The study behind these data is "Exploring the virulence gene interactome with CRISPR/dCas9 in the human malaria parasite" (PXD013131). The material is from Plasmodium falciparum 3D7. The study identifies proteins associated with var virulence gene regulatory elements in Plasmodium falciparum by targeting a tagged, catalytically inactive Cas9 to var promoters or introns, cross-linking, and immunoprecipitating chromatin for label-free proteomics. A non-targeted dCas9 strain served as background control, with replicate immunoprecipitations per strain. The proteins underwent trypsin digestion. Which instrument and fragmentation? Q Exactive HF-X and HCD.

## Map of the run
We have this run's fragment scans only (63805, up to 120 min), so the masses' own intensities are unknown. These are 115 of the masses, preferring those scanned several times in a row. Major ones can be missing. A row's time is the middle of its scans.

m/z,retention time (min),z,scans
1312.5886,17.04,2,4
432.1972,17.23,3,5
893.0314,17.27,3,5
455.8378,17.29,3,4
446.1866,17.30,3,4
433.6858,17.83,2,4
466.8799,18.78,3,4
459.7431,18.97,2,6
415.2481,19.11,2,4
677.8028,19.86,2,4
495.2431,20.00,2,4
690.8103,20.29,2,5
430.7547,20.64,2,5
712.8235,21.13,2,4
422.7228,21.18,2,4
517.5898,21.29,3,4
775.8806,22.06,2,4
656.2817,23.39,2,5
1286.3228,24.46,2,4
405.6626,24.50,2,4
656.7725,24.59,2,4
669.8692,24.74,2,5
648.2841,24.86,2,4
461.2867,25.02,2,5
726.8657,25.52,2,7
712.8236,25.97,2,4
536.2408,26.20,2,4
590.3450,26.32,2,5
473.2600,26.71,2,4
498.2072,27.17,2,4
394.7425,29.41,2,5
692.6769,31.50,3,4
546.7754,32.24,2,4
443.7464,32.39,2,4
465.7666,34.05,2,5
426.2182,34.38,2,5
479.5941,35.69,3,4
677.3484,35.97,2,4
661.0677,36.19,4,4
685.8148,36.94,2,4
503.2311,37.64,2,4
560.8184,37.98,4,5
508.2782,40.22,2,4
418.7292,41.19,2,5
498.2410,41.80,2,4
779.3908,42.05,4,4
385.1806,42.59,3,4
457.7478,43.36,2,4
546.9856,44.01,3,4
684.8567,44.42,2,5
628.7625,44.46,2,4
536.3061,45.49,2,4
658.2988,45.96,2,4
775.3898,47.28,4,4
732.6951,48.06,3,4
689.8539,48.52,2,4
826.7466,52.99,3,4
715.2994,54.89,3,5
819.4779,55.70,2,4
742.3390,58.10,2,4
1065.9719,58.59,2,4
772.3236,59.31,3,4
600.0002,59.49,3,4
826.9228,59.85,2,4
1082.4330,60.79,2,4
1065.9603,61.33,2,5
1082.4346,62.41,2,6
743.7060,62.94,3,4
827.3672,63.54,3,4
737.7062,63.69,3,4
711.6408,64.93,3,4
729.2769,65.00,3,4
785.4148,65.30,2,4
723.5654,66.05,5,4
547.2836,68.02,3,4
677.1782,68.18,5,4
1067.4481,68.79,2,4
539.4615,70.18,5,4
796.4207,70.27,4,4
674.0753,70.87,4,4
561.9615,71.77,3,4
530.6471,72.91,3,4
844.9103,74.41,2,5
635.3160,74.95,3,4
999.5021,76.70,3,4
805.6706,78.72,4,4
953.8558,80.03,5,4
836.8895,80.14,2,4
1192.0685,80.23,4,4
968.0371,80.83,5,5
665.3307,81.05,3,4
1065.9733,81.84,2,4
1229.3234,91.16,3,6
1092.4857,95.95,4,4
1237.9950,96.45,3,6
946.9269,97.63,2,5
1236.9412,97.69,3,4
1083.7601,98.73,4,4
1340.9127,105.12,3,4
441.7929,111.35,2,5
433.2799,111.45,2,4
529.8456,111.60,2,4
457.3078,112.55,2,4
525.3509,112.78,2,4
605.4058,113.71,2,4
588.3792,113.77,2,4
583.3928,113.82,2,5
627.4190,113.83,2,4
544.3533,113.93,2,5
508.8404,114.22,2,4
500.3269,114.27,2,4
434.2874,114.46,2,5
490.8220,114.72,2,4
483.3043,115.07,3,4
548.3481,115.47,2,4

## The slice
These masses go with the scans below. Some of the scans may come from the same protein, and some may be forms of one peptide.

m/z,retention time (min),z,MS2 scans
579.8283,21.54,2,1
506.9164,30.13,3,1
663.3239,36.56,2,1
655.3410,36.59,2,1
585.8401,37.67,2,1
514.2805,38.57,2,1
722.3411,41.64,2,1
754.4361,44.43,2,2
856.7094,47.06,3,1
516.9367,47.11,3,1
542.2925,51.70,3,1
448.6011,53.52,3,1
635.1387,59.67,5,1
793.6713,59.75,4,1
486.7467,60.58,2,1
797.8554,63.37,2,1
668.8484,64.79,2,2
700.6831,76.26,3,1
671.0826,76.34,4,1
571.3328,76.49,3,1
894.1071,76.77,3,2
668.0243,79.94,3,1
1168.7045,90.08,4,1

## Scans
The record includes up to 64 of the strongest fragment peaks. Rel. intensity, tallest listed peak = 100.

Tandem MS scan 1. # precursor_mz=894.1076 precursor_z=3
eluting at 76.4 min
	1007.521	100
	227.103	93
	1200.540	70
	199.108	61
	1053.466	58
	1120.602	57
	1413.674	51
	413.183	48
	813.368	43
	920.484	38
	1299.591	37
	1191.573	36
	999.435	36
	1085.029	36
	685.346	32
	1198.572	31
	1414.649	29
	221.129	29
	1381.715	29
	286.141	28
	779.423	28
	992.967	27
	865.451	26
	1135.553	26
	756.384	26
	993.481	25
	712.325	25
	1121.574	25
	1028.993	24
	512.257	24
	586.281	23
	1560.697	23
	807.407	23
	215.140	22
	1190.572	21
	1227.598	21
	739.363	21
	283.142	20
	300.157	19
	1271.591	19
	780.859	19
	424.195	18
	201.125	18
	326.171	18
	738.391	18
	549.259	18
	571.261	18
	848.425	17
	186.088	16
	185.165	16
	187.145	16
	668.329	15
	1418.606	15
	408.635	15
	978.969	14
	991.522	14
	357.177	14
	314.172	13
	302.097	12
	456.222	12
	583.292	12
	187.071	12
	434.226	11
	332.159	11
Suggested sequence: AVEYFRGDDFVNFLSTNGEMLKK [90%]
From: Translocation protein SEC62 (PF3D7_1438100, Q8IL86)
Ions assigned: 920.484 (y8), 1007.521 (y9), 1120.602 (y10), 1381.715 (y12), 300.157 (b3), 1053.466 (b9), 1200.540 (b10), 1299.591 (b11), 1560.697 (b13), 780.859 (b13^2)

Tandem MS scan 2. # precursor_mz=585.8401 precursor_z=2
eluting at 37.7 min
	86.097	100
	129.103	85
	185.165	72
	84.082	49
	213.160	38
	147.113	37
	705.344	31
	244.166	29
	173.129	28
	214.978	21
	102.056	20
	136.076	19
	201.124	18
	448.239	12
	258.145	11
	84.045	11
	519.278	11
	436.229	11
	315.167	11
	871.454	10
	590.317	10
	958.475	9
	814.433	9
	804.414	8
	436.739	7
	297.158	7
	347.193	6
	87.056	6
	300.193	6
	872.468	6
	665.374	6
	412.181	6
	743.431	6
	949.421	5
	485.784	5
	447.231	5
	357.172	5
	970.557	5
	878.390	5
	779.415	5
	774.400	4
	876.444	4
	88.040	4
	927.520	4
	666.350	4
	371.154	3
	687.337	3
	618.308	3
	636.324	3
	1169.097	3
Suggested sequence: SLNIKEEIPK [99%]
From: serine--tRNA ligase (PF3D7_0717700, Q8IBS3)
Ions assigned: 147.113 (y1), 244.166 (y2), 743.431 (y6), 970.557 (y8), 485.784 (y8^2), 201.124 (b2), 315.167 (b3), 814.433 (b7), 927.520 (b8), 129.103 (y1-H2O), 297.158 (b3-H2O), 173.129 (a2), 84.045 (E-H2O immonium), 84.082 (K-NH3 immonium), 86.097 (L/I immonium), 87.056 (N immonium), 102.056 (E immonium)

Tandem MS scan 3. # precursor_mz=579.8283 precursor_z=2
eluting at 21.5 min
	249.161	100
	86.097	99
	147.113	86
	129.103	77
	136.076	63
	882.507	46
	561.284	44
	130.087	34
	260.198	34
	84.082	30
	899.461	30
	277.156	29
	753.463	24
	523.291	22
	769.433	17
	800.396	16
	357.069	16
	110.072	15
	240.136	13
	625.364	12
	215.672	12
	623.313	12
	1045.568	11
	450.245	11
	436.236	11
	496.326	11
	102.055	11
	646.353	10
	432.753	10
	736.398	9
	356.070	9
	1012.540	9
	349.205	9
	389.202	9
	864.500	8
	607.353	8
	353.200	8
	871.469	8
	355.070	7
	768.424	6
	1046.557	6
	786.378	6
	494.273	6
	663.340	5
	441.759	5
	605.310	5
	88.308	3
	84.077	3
Suggested sequence: LYEKEHVIK [99%]
From: DNA/RNA-binding protein ALBA2 (ALBA2, Q8IDN4)
Ions assigned: 147.113 (y1), 260.198 (y2), 496.326 (y4), 625.364 (y5), 753.463 (y6), 882.507 (y7), 441.759 (y7^2), 1045.568 (y8), 523.291 (y8^2), 277.156 (b2), 663.340 (b5), 800.396 (b6), 899.461 (b7), 1012.540 (b8), 129.103 (y1-H2O), 130.087 (y1-NH3), 607.353 (y5-H2O), 864.500 (y7-H2O), 432.753 (y7-H2O^2), 249.161 (a2), 871.469 (a7), 494.273 (internal KEHV), 84.082 (K-NH3 immonium), 86.097 (L/I immonium), 102.055 (E immonium), 110.072 (H immonium), 136.076 (Y immonium)

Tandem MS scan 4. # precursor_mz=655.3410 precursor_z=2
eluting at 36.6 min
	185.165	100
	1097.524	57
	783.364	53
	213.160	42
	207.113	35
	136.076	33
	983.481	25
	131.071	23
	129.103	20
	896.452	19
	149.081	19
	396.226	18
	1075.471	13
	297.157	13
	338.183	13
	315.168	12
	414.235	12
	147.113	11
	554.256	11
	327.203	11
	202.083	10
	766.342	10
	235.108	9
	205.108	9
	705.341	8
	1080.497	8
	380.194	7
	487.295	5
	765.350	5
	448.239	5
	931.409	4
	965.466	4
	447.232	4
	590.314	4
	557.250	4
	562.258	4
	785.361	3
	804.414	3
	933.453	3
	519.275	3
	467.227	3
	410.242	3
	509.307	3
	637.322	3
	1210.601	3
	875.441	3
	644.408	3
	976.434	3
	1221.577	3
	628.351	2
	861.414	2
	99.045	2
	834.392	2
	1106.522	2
Suggested sequence: VINSIQTSEYR [99%]
From: Tubulin gamma chain (PF3D7_0803700, Q8IAN7)
Ions assigned: 338.183 (y2), 467.227 (y3), 554.256 (y4), 783.364 (y6), 896.452 (y7), 983.481 (y8), 1097.524 (y9), 1210.601 (y10), 213.160 (b2), 327.203 (b3), 414.235 (b4), 765.350 (y6-H2O), 766.342 (y6-NH3), 965.466 (y8-H2O), 1080.497 (y9-NH3), 396.226 (b4-H2O), 509.307 (b5-H2O), 185.165 (a2), 202.083 (internal NS), 297.157 (internal INS-H2O), 315.168 (internal INS), 136.076 (Y immonium)

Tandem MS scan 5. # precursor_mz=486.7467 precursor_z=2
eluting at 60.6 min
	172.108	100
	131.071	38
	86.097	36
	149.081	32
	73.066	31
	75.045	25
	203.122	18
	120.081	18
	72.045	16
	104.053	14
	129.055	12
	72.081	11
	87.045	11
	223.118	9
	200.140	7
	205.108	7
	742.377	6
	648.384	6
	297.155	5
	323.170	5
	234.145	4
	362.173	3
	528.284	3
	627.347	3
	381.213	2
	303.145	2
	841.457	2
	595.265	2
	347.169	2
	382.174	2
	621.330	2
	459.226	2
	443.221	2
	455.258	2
Suggested sequence: MVDVFFSK [99%]
From: Uncharacterized protein (PF3D7_1366300, A0A5K1K933)
Ions assigned: 234.145 (y2), 381.213 (y3), 528.284 (y4), 627.347 (y5), 742.377 (y6), 841.457 (y7), 203.122 (a2), 72.081 (V immonium), 104.053 (M immonium), 120.081 (F immonium)

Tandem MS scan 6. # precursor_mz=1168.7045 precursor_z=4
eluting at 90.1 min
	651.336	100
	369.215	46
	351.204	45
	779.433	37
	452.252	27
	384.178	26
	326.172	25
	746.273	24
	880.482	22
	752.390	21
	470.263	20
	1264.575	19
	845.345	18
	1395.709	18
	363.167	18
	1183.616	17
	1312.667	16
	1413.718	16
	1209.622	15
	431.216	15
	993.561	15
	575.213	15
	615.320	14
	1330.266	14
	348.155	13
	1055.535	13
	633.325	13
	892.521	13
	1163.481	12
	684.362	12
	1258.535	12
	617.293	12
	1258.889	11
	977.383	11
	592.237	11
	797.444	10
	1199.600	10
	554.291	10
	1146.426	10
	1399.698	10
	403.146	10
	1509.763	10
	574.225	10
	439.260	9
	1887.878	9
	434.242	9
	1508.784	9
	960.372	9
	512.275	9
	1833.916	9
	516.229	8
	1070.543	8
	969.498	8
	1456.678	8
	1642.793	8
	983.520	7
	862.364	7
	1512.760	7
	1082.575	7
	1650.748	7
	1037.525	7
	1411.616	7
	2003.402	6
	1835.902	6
Suggested sequence: none found

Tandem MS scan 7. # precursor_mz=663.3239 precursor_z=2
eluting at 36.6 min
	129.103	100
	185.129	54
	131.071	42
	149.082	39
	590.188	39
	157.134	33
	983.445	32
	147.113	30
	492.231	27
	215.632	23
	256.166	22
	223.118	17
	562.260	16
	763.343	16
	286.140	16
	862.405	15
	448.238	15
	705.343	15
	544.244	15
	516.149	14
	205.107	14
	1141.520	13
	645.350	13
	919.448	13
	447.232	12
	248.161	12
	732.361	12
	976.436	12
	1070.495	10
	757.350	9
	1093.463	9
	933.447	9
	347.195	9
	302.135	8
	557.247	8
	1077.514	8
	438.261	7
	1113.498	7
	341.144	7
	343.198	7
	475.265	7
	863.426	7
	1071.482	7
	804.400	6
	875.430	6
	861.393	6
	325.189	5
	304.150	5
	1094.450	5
Suggested sequence: LAASPENVSM[Oxidation]YK [99%]
From: Translocation protein SEC62 (PF3D7_1438100, Q8IL86)
Ions assigned: 147.113 (y1), 544.244 (y4), 757.350 (y6), 983.445 (y8), 492.231 (y8^2), 1141.520 (y10), 185.129 (b2), 256.166 (b3), 343.198 (b4), 129.103 (y1-H2O), 919.448 (y8-CH4SO), 562.260 (y10-H2O^2), 325.189 (b4-H2O), 157.134 (a2), 341.144 (internal PEN)

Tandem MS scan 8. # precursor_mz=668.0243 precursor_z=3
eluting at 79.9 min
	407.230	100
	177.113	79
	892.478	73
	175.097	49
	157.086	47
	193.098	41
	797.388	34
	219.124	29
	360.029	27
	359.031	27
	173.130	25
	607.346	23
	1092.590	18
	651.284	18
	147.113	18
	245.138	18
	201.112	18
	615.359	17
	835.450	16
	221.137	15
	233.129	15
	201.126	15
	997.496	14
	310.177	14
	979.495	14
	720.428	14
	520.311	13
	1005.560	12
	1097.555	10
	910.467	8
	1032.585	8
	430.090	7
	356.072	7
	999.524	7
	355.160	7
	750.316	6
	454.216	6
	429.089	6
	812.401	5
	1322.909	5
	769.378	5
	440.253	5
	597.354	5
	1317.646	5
Suggested sequence: GYFSKDVISLGDLSLPYK [99%]
From: Plasmepsin IV (PMIV, Q8IM16)
Ions assigned: 147.113 (y1), 310.177 (y2), 407.230 (y3), 520.311 (y4), 607.346 (y5), 720.428 (y6), 835.450 (y7), 892.478 (y8), 1005.560 (y9), 1092.590 (y10), 797.388 (b7), 910.467 (b8), 997.496 (b9), 979.495 (b9-H2O), 193.098 (a2)

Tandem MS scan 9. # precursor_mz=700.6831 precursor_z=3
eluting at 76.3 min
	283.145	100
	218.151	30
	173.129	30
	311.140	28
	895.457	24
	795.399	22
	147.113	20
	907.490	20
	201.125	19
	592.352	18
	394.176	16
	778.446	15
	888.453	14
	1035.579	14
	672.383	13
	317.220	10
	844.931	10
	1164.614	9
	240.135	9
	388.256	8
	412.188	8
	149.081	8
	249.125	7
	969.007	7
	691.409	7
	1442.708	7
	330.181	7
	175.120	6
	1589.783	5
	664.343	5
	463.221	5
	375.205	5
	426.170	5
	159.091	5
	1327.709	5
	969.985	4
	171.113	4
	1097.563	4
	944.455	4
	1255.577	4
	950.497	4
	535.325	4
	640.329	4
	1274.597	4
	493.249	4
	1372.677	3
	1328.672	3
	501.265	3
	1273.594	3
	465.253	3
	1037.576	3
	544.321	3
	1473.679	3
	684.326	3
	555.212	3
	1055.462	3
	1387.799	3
Suggested sequence: YFTVFDYEKESVGFAVAK [99%]
From: Plasmepsin IV (PMIV, Q8IM16)
Ions assigned: 147.113 (y1), 218.151 (y2), 317.220 (y3), 388.256 (y4), 535.325 (y5), 592.352 (y6), 691.409 (y7), 778.446 (y8), 907.490 (y9), 1035.579 (y10), 1164.614 (y11), 1327.709 (y12), 664.343 (y12^2), 1442.708 (y13), 1589.783 (y14), 795.399 (y14^2), 844.931 (y15^2), 895.457 (y16^2), 969.007 (y17^2), 311.140 (b2), 412.188 (b3), 201.125 (y2-NH3), 394.176 (b3-H2O), 493.249 (b4-H2O), 283.145 (a2), 171.113 (internal AV), 249.125 (internal FT), 375.205 (internal VGFA), 426.170 (internal FDY), 463.221 (internal TVFD), 555.212 (internal FDYE)

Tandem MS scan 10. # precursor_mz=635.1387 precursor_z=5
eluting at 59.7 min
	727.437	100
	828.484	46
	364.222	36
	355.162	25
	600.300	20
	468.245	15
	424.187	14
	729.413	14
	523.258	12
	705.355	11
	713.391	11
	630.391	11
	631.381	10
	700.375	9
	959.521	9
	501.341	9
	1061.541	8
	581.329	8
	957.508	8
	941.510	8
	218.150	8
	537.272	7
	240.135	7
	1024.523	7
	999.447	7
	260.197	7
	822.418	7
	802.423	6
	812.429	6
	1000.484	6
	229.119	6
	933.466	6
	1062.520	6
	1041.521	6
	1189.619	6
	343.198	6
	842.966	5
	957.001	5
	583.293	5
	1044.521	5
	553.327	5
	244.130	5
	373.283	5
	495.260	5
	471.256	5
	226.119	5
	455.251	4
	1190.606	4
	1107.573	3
Suggested sequence: IDKNEIGYQKPLDEKEVNVMTPEQILK [99%]
From: DNA/RNA-binding protein ALBA2 (ALBA2, Q8IDN4)
Ions assigned: 260.197 (y2), 373.283 (y3), 501.341 (y4), 630.391 (y5), 727.437 (y6), 364.222 (y6^2), 828.484 (y7), 959.521 (y8), 229.119 (b2), 471.256 (b4), 600.300 (b5), 713.391 (b6), 933.466 (b8), 1061.541 (b9), 1189.619 (b10), 700.375 (b12^2), 822.418 (b14^2), 705.355 (b18^3), 941.510 (y8-H2O), 244.130 (internal DK), 355.162 (internal PEQ), 468.245 (internal PEQI), 581.329 (internal PEQIL)

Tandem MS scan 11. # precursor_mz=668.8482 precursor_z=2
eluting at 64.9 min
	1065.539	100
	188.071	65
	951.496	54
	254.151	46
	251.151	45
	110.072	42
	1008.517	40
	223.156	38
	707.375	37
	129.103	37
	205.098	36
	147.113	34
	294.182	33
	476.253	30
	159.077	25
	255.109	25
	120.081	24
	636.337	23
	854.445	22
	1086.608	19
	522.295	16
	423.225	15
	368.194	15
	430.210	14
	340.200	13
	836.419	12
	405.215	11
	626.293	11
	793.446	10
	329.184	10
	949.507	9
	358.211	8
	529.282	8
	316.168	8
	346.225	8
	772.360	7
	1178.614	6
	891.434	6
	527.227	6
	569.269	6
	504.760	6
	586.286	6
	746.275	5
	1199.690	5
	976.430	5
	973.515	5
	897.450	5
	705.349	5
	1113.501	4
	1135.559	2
Suggested sequence: GTIGGPFANVEFK [99%]
From: Acyl-CoA synthetase (PF3D7_1238800, Q8I535)
Ions assigned: 147.113 (y1), 294.182 (y2), 423.225 (y3), 522.295 (y4), 636.337 (y5), 707.375 (y6), 854.445 (y7), 951.496 (y8), 476.253 (y8^2), 1008.517 (y9), 504.760 (y9^2), 1065.539 (y10), 1178.614 (y11), 159.077 (b2), 329.184 (b4), 129.103 (y1-H2O), 405.215 (y3-H2O), 254.151 (b3-H2O), 368.194 (b5-H2O), 897.450 (b10-NH3), 316.168 (internal PFA), 430.210 (internal PFAN), 529.282 (internal PFANV), 120.081 (F immonium)

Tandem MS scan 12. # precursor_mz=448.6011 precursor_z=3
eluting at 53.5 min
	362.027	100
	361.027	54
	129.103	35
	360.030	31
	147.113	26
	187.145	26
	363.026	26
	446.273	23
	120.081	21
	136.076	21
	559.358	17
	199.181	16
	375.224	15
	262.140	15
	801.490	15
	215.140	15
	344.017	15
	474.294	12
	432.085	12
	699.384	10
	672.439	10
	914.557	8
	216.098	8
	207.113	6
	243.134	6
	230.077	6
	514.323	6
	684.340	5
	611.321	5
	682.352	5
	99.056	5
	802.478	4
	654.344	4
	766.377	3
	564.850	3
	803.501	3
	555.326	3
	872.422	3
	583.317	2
Suggested sequence: NTTLIELLGNKK [99%]
From: glutamine--tRNA ligase (PF3D7_1331700, Q8IE10)
Ions assigned: 147.113 (y1), 446.273 (y4), 559.358 (y5), 672.439 (y6), 801.490 (y7), 914.557 (y8), 514.323 (y9^2), 564.850 (y10^2), 216.098 (b2), 129.103 (y1-H2O), 654.344 (b6-H2O)

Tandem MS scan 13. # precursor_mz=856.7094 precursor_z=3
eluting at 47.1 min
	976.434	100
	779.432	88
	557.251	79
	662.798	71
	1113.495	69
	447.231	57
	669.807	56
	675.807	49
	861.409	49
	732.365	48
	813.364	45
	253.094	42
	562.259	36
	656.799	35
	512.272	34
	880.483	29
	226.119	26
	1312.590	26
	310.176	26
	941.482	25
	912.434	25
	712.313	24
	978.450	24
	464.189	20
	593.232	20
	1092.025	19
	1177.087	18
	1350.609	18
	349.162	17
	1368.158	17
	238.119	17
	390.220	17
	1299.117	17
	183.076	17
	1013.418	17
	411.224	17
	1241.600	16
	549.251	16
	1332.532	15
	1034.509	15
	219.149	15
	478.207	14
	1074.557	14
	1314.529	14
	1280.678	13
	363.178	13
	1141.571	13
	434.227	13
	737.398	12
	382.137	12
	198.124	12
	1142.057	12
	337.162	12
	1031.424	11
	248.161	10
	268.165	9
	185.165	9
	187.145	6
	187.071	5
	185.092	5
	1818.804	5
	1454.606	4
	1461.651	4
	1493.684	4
Suggested sequence: no reliable match

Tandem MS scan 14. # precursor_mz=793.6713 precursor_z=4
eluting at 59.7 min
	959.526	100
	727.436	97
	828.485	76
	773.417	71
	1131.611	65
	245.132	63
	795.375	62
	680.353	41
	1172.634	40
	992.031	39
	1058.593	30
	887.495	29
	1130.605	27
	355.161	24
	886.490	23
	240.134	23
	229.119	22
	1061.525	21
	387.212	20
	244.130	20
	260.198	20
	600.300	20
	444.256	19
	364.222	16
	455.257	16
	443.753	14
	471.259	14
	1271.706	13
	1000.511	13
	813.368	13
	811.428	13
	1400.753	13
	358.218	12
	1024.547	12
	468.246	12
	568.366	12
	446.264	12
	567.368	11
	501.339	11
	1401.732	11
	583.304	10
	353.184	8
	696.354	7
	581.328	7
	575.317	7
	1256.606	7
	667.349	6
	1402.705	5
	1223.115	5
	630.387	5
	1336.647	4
Same neutral mass as scan 10, in a different charge state and at about the same time. The peaks in common include scan 10's b9, y2, y4, y5, y6, y6^2, y7 and y8.
Suggested sequence: IDKNEIGYQKPLDEKEVNVMTPEQILK [99%]
From: DNA/RNA-binding protein ALBA2 (ALBA2, Q8IDN4)
Ions assigned: 260.198 (y2), 501.339 (y4), 630.387 (y5), 727.436 (y6), 364.222 (y6^2), 828.485 (y7), 959.526 (y8), 1058.593 (y9), 1172.634 (y10), 1271.706 (y11), 1400.753 (y12), 992.031 (y17^2), 229.119 (b2), 471.259 (b4), 600.300 (b5), 1061.525 (b9), 1000.511 (b17^2), 667.349 (b17^3), 1223.115 (b21^2), 696.354 (b6-NH3), 244.130 (internal DK), 355.161 (internal PEQ), 468.246 (internal PEQI), 581.328 (internal PEQIL)

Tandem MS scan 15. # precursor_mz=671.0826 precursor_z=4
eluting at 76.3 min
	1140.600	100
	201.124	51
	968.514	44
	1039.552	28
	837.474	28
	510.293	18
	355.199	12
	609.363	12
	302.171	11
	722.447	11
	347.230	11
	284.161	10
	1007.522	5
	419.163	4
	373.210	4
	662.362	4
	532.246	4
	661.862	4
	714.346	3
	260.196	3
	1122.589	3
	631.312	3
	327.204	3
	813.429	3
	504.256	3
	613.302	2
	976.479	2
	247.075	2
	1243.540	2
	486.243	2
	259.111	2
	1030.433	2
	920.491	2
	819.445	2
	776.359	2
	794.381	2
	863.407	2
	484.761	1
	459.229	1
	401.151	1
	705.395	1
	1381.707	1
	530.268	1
Suggested sequence: AVEYFRGDDFVNFLSTNGEMLKK picked at isotope +1 [90%]
From: Translocation protein SEC62 (PF3D7_1438100, Q8IL86)
Ions assigned: 705.395 (y6), 819.445 (y7), 920.491 (y8), 1007.522 (y9), 504.256 (y9^2), 1381.707 (y12), 794.381 (y20^3)

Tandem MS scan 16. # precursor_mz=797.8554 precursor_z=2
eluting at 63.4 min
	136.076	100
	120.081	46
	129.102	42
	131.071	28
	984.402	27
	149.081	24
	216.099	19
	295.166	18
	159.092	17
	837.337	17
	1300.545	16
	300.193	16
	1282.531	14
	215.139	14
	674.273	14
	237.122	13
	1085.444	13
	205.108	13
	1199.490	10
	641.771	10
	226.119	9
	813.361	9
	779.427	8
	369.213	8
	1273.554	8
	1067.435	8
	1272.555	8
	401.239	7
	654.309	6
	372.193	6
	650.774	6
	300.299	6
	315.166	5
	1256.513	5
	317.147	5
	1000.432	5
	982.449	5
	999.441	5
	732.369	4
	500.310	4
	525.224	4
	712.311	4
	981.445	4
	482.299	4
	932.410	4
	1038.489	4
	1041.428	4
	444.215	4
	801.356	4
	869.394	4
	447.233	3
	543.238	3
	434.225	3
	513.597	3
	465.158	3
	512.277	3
Suggested sequence: SAERDDYFTNTYI [99%]
From: Tubulin gamma chain (PF3D7_0803700, Q8IAN7)
Ions assigned: 295.166 (y2), 654.309 (y10^2), 444.215 (b4), 674.273 (b6), 837.337 (b7), 984.402 (b8), 1085.444 (b9), 543.238 (b9^2), 1199.490 (b10), 1300.545 (b11), 650.774 (b11^2), 1067.435 (b9-H2O), 1282.531 (b11-H2O), 641.771 (b11-H2O^2), 1272.555 (a11), 216.099 (internal TN), 317.147 (internal TNT), 120.081 (F immonium), 136.076 (Y immonium), 1273.554 (a11 13C)

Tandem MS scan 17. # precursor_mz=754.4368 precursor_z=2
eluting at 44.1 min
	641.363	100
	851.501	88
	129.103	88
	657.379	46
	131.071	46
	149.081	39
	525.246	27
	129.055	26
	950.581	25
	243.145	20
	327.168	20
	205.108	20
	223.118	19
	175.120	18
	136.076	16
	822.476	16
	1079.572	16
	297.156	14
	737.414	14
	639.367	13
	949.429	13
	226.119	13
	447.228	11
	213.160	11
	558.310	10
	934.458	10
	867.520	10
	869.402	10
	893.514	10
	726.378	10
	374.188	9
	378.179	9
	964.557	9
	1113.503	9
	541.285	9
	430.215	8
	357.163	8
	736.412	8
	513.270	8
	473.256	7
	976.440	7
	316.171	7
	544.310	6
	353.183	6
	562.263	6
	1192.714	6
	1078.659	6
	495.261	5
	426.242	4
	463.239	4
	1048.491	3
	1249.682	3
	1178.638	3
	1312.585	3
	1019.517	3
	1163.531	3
Suggested sequence: ALMNKVPLPPTAQK [90%]
From: Histone H2A (PF3D7_0320900, O97320)
Ions assigned: 544.310 (y5), 641.363 (y6), 851.501 (y8), 950.581 (y9), 1078.659 (y10), 1192.714 (y11), 316.171 (b3), 430.215 (b4), 558.310 (b5), 657.379 (b6), 867.520 (b8), 964.557 (b9), 129.103 (y1-H2O), 541.285 (b5-NH3), 639.367 (b6-H2O), 736.412 (b7-H2O), 737.414 (b7-NH3), 374.188 (internal MNK), 473.256 (internal MNKV), 495.261 (internal PPTAQ)

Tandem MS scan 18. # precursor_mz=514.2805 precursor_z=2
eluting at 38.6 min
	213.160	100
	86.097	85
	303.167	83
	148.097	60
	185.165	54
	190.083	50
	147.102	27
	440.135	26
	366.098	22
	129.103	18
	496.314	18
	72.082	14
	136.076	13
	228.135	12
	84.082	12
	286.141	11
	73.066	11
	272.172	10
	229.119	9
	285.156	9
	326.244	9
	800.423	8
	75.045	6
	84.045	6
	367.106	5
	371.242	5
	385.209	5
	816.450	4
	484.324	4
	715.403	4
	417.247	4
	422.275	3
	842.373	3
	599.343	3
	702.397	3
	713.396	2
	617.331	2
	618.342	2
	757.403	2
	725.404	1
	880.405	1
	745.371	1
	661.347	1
Suggested sequence: LNSNDIVPR [99%]
From: Kelch domain-containing protein, putative (PF3D7_1125800, Q8IIA6)
Ions assigned: 272.172 (y2), 371.242 (y3), 484.324 (y4), 713.396 (y6), 800.423 (y7), 228.135 (b2), 72.082 (V immonium), 86.097 (L/I immonium)

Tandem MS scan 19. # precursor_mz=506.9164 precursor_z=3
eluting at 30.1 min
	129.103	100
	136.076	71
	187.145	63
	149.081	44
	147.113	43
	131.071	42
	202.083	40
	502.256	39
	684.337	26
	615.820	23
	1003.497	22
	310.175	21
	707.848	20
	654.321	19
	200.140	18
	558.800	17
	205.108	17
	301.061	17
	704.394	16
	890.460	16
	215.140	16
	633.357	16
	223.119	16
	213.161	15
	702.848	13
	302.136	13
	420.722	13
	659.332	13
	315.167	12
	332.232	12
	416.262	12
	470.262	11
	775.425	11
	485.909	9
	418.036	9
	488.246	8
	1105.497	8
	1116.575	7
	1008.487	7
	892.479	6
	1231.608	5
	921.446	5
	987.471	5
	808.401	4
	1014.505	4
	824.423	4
Suggested sequence: NSSNIYRPYNYK [99%]
From: Acyl-CoA synthetase (PF3D7_1238800, Q8I535)
Ions assigned: 147.113 (y1), 310.175 (y2), 684.337 (y5), 420.722 (y6^2), 1003.497 (y7), 502.256 (y7^2), 1116.575 (y8), 558.800 (y8^2), 615.820 (y9^2), 659.332 (y10^2), 702.848 (y11^2), 202.083 (b2), 129.103 (y1-H2O), 315.167 (internal SNI), 136.076 (Y immonium)

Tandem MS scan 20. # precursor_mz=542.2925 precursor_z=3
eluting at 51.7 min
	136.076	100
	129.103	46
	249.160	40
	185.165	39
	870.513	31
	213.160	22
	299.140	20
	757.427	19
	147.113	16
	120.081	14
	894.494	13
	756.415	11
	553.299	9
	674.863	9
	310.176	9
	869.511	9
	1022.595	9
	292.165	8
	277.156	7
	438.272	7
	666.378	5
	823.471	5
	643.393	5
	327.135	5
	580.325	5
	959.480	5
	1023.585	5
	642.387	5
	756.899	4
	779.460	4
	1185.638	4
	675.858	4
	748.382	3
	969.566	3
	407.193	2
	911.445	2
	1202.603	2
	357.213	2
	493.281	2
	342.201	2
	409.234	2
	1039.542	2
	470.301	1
Suggested sequence: LYYYKDLIDKYK [99%]
From: Acyl-CoA synthetase (PF3D7_1238800, Q8I535)
Ions assigned: 147.113 (y1), 310.176 (y2), 438.272 (y3), 553.299 (y4), 666.378 (y5), 779.460 (y6), 894.494 (y7), 1022.595 (y8), 1185.638 (y9), 674.863 (y10^2), 277.156 (b2), 959.480 (b7), 129.103 (y1-H2O), 292.165 (y2-H2O), 249.160 (a2), 299.140 (internal YY-CO), 327.135 (internal YY), 342.201 (internal DLI), 357.213 (internal KDL), 407.193 (internal YKD), 470.301 (internal KDLI), 136.076 (Y immonium)

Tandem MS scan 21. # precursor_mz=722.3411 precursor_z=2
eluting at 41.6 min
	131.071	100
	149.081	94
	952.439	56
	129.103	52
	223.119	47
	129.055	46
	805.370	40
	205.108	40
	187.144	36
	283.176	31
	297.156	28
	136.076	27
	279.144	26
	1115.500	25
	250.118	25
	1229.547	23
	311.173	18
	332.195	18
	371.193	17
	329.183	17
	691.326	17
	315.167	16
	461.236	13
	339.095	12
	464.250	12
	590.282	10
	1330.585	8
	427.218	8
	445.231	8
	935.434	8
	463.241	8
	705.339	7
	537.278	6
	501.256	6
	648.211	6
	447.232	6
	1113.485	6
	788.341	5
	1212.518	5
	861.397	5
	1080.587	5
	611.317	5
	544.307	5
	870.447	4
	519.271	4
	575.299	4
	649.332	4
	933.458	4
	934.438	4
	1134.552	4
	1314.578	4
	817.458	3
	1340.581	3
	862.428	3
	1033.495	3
Suggested sequence: LTNYFNTEEGQK [99%]
From: Lysine decarboxylase-like protein, putative (PF3D7_0413700, Q8I1V0)
Ions assigned: 332.195 (y3), 461.236 (y4), 590.282 (y5), 691.326 (y6), 805.370 (y7), 952.439 (y8), 1115.500 (y9), 1229.547 (y10), 1330.585 (y11), 329.183 (b3), 129.103 (y1-H2O), 315.167 (y3-NH3), 788.341 (y7-NH3), 1212.518 (y10-NH3), 311.173 (b3-H2O), 187.144 (a2), 136.076 (Y immonium)

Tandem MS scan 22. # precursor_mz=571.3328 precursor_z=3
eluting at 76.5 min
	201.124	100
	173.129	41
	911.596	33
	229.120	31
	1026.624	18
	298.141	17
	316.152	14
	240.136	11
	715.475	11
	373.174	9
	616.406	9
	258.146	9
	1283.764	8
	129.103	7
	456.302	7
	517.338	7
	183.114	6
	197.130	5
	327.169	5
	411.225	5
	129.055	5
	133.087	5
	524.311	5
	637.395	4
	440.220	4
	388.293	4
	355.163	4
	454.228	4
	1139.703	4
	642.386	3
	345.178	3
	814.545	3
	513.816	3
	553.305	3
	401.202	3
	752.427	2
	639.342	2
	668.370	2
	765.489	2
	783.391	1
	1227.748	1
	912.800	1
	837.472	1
Suggested sequence: DLSIGSIDPVVVELKK [99%]
From: Plasmepsin IV (PMIV, Q8IM16)
Ions assigned: 388.293 (y3), 517.338 (y4), 616.406 (y5), 715.475 (y6), 814.545 (y7), 911.596 (y8), 456.302 (y8^2), 1026.624 (y9), 513.816 (y9^2), 1139.703 (y10), 1283.764 (y12), 642.386 (y12^2), 229.120 (b2), 316.152 (b3), 129.103 (y1-H2O), 298.141 (b3-H2O), 411.225 (b4-H2O), 668.370 (b7-H2O), 783.391 (b8-H2O), 201.124 (a2), 197.130 (internal PV), 240.136 (internal SIG-H2O), 258.146 (internal SIG), 345.178 (internal SIGS), 373.174 (internal GSID), 524.311 (internal PVVVE), 637.395 (internal PVVVEL)

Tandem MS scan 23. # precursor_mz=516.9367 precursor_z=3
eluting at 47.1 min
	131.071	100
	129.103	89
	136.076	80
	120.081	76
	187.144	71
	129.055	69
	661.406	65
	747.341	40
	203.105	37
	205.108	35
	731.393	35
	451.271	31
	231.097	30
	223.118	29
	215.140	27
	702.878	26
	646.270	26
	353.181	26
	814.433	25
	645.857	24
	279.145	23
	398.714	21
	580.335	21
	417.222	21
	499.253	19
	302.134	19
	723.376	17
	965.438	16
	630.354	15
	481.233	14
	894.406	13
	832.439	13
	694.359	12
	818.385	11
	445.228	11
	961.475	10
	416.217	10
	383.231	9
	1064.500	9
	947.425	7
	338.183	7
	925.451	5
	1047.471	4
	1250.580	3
Suggested sequence: SGNMNLRDPILYR [99%]
From: glutamine--tRNA ligase (PF3D7_1331700, Q8IE10)
Ions assigned: 338.183 (y2), 451.271 (y3), 661.406 (y5), 580.335 (y9^2), 645.857 (y10^2), 702.878 (y11^2), 731.393 (y12^2), 694.359 (y11-NH3^2), 136.076 (Y immonium)

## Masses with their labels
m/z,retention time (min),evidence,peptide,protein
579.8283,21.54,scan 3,LYEKEHVIK,ALBA2
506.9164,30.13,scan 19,NSSNIYRPYNYK,Acyl-CoA synthetase (Q8I535)
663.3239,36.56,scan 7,LAASPENVSM[Oxidation]YK,Translocation protein SEC62 (Q8IL86)
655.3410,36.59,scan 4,VINSIQTSEYR,Tubulin gamma chain (Q8IAN7)
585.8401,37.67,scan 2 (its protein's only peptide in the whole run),SLNIKEEIPK,serine--tRNA ligase (Q8IBS3) (rests on one peptide)
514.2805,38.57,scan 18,LNSNDIVPR,"Kelch domain-containing protein, putative (Q8IIA6)"
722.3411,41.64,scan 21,LTNYFNTEEGQK,"Lysine decarboxylase-like protein, putative (Q8I1V0)"
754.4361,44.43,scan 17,ALMNKVPLPPTAQK,Histone H2A (O97320)
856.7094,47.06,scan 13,unknown,-
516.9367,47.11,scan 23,SGNMNLRDPILYR,glutamine--tRNA ligase (Q8IE10)
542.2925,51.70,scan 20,LYYYKDLIDKYK,Acyl-CoA synthetase (Q8I535)
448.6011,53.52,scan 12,NTTLIELLGNKK,glutamine--tRNA ligase (Q8IE10)
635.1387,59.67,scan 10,IDKNEIGYQKPLDEKEVNVMTPEQILK,ALBA2
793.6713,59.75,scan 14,IDKNEIGYQKPLDEKEVNVMTPEQILK,ALBA2
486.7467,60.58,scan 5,MVDVFFSK,Uncharacterized protein (A0A5K1K933)
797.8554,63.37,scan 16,SAERDDYFTNTYI,Tubulin gamma chain (Q8IAN7)
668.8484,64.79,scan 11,GTIGGPFANVEFK,Acyl-CoA synthetase (Q8I535)
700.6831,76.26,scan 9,YFTVFDYEKESVGFAVAK,PMIV
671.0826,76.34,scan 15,AVEYFRGDDFVNFLSTNGEMLKK picked at isotope +1,Translocation protein SEC62 (Q8IL86)
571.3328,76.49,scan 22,DLSIGSIDPVVVELKK,PMIV
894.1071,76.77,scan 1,AVEYFRGDDFVNFLSTNGEMLKK,Translocation protein SEC62 (Q8IL86)
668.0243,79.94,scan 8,GYFSKDVISLGDLSLPYK,PMIV
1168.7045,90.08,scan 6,unknown,-

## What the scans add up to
- Scans 1, 7 and 15: 2 peptides of Translocation protein SEC62 (PF3D7_1438100, Q8IL86). These scans cover residues 36-58 and 280-291 of its 377 residues.
- Scans 3, 10 and 14: 2 peptides of DNA/RNA-binding protein ALBA2 (ALBA2, Q8IDN4). These scans cover residues 72-80 and 145-171 of its 211 residues.
- Scans 4 and 16: 2 peptides of Tubulin gamma chain (PF3D7_0803700, Q8IAN7). These scans cover residues 73-83 and 440-452 of its 452 residues.
- Scans 8, 9 and 22: 3 peptides of Plasmepsin IV (PMIV, Q8IM16). These scans cover residues 205-222, 251-266 and 430-447 of its 449 residues.
- Scans 11, 19 and 20: 3 peptides of Acyl-CoA synthetase (PF3D7_1238800, Q8I535). These scans cover residues 45-56, 246-257 and 569-581 of its 792 residues.
- Scans 12 and 23: 2 peptides of glutamine--tRNA ligase (PF3D7_1331700, Q8IE10). These scans cover residues 41-52 and 435-447 of its 918 residues.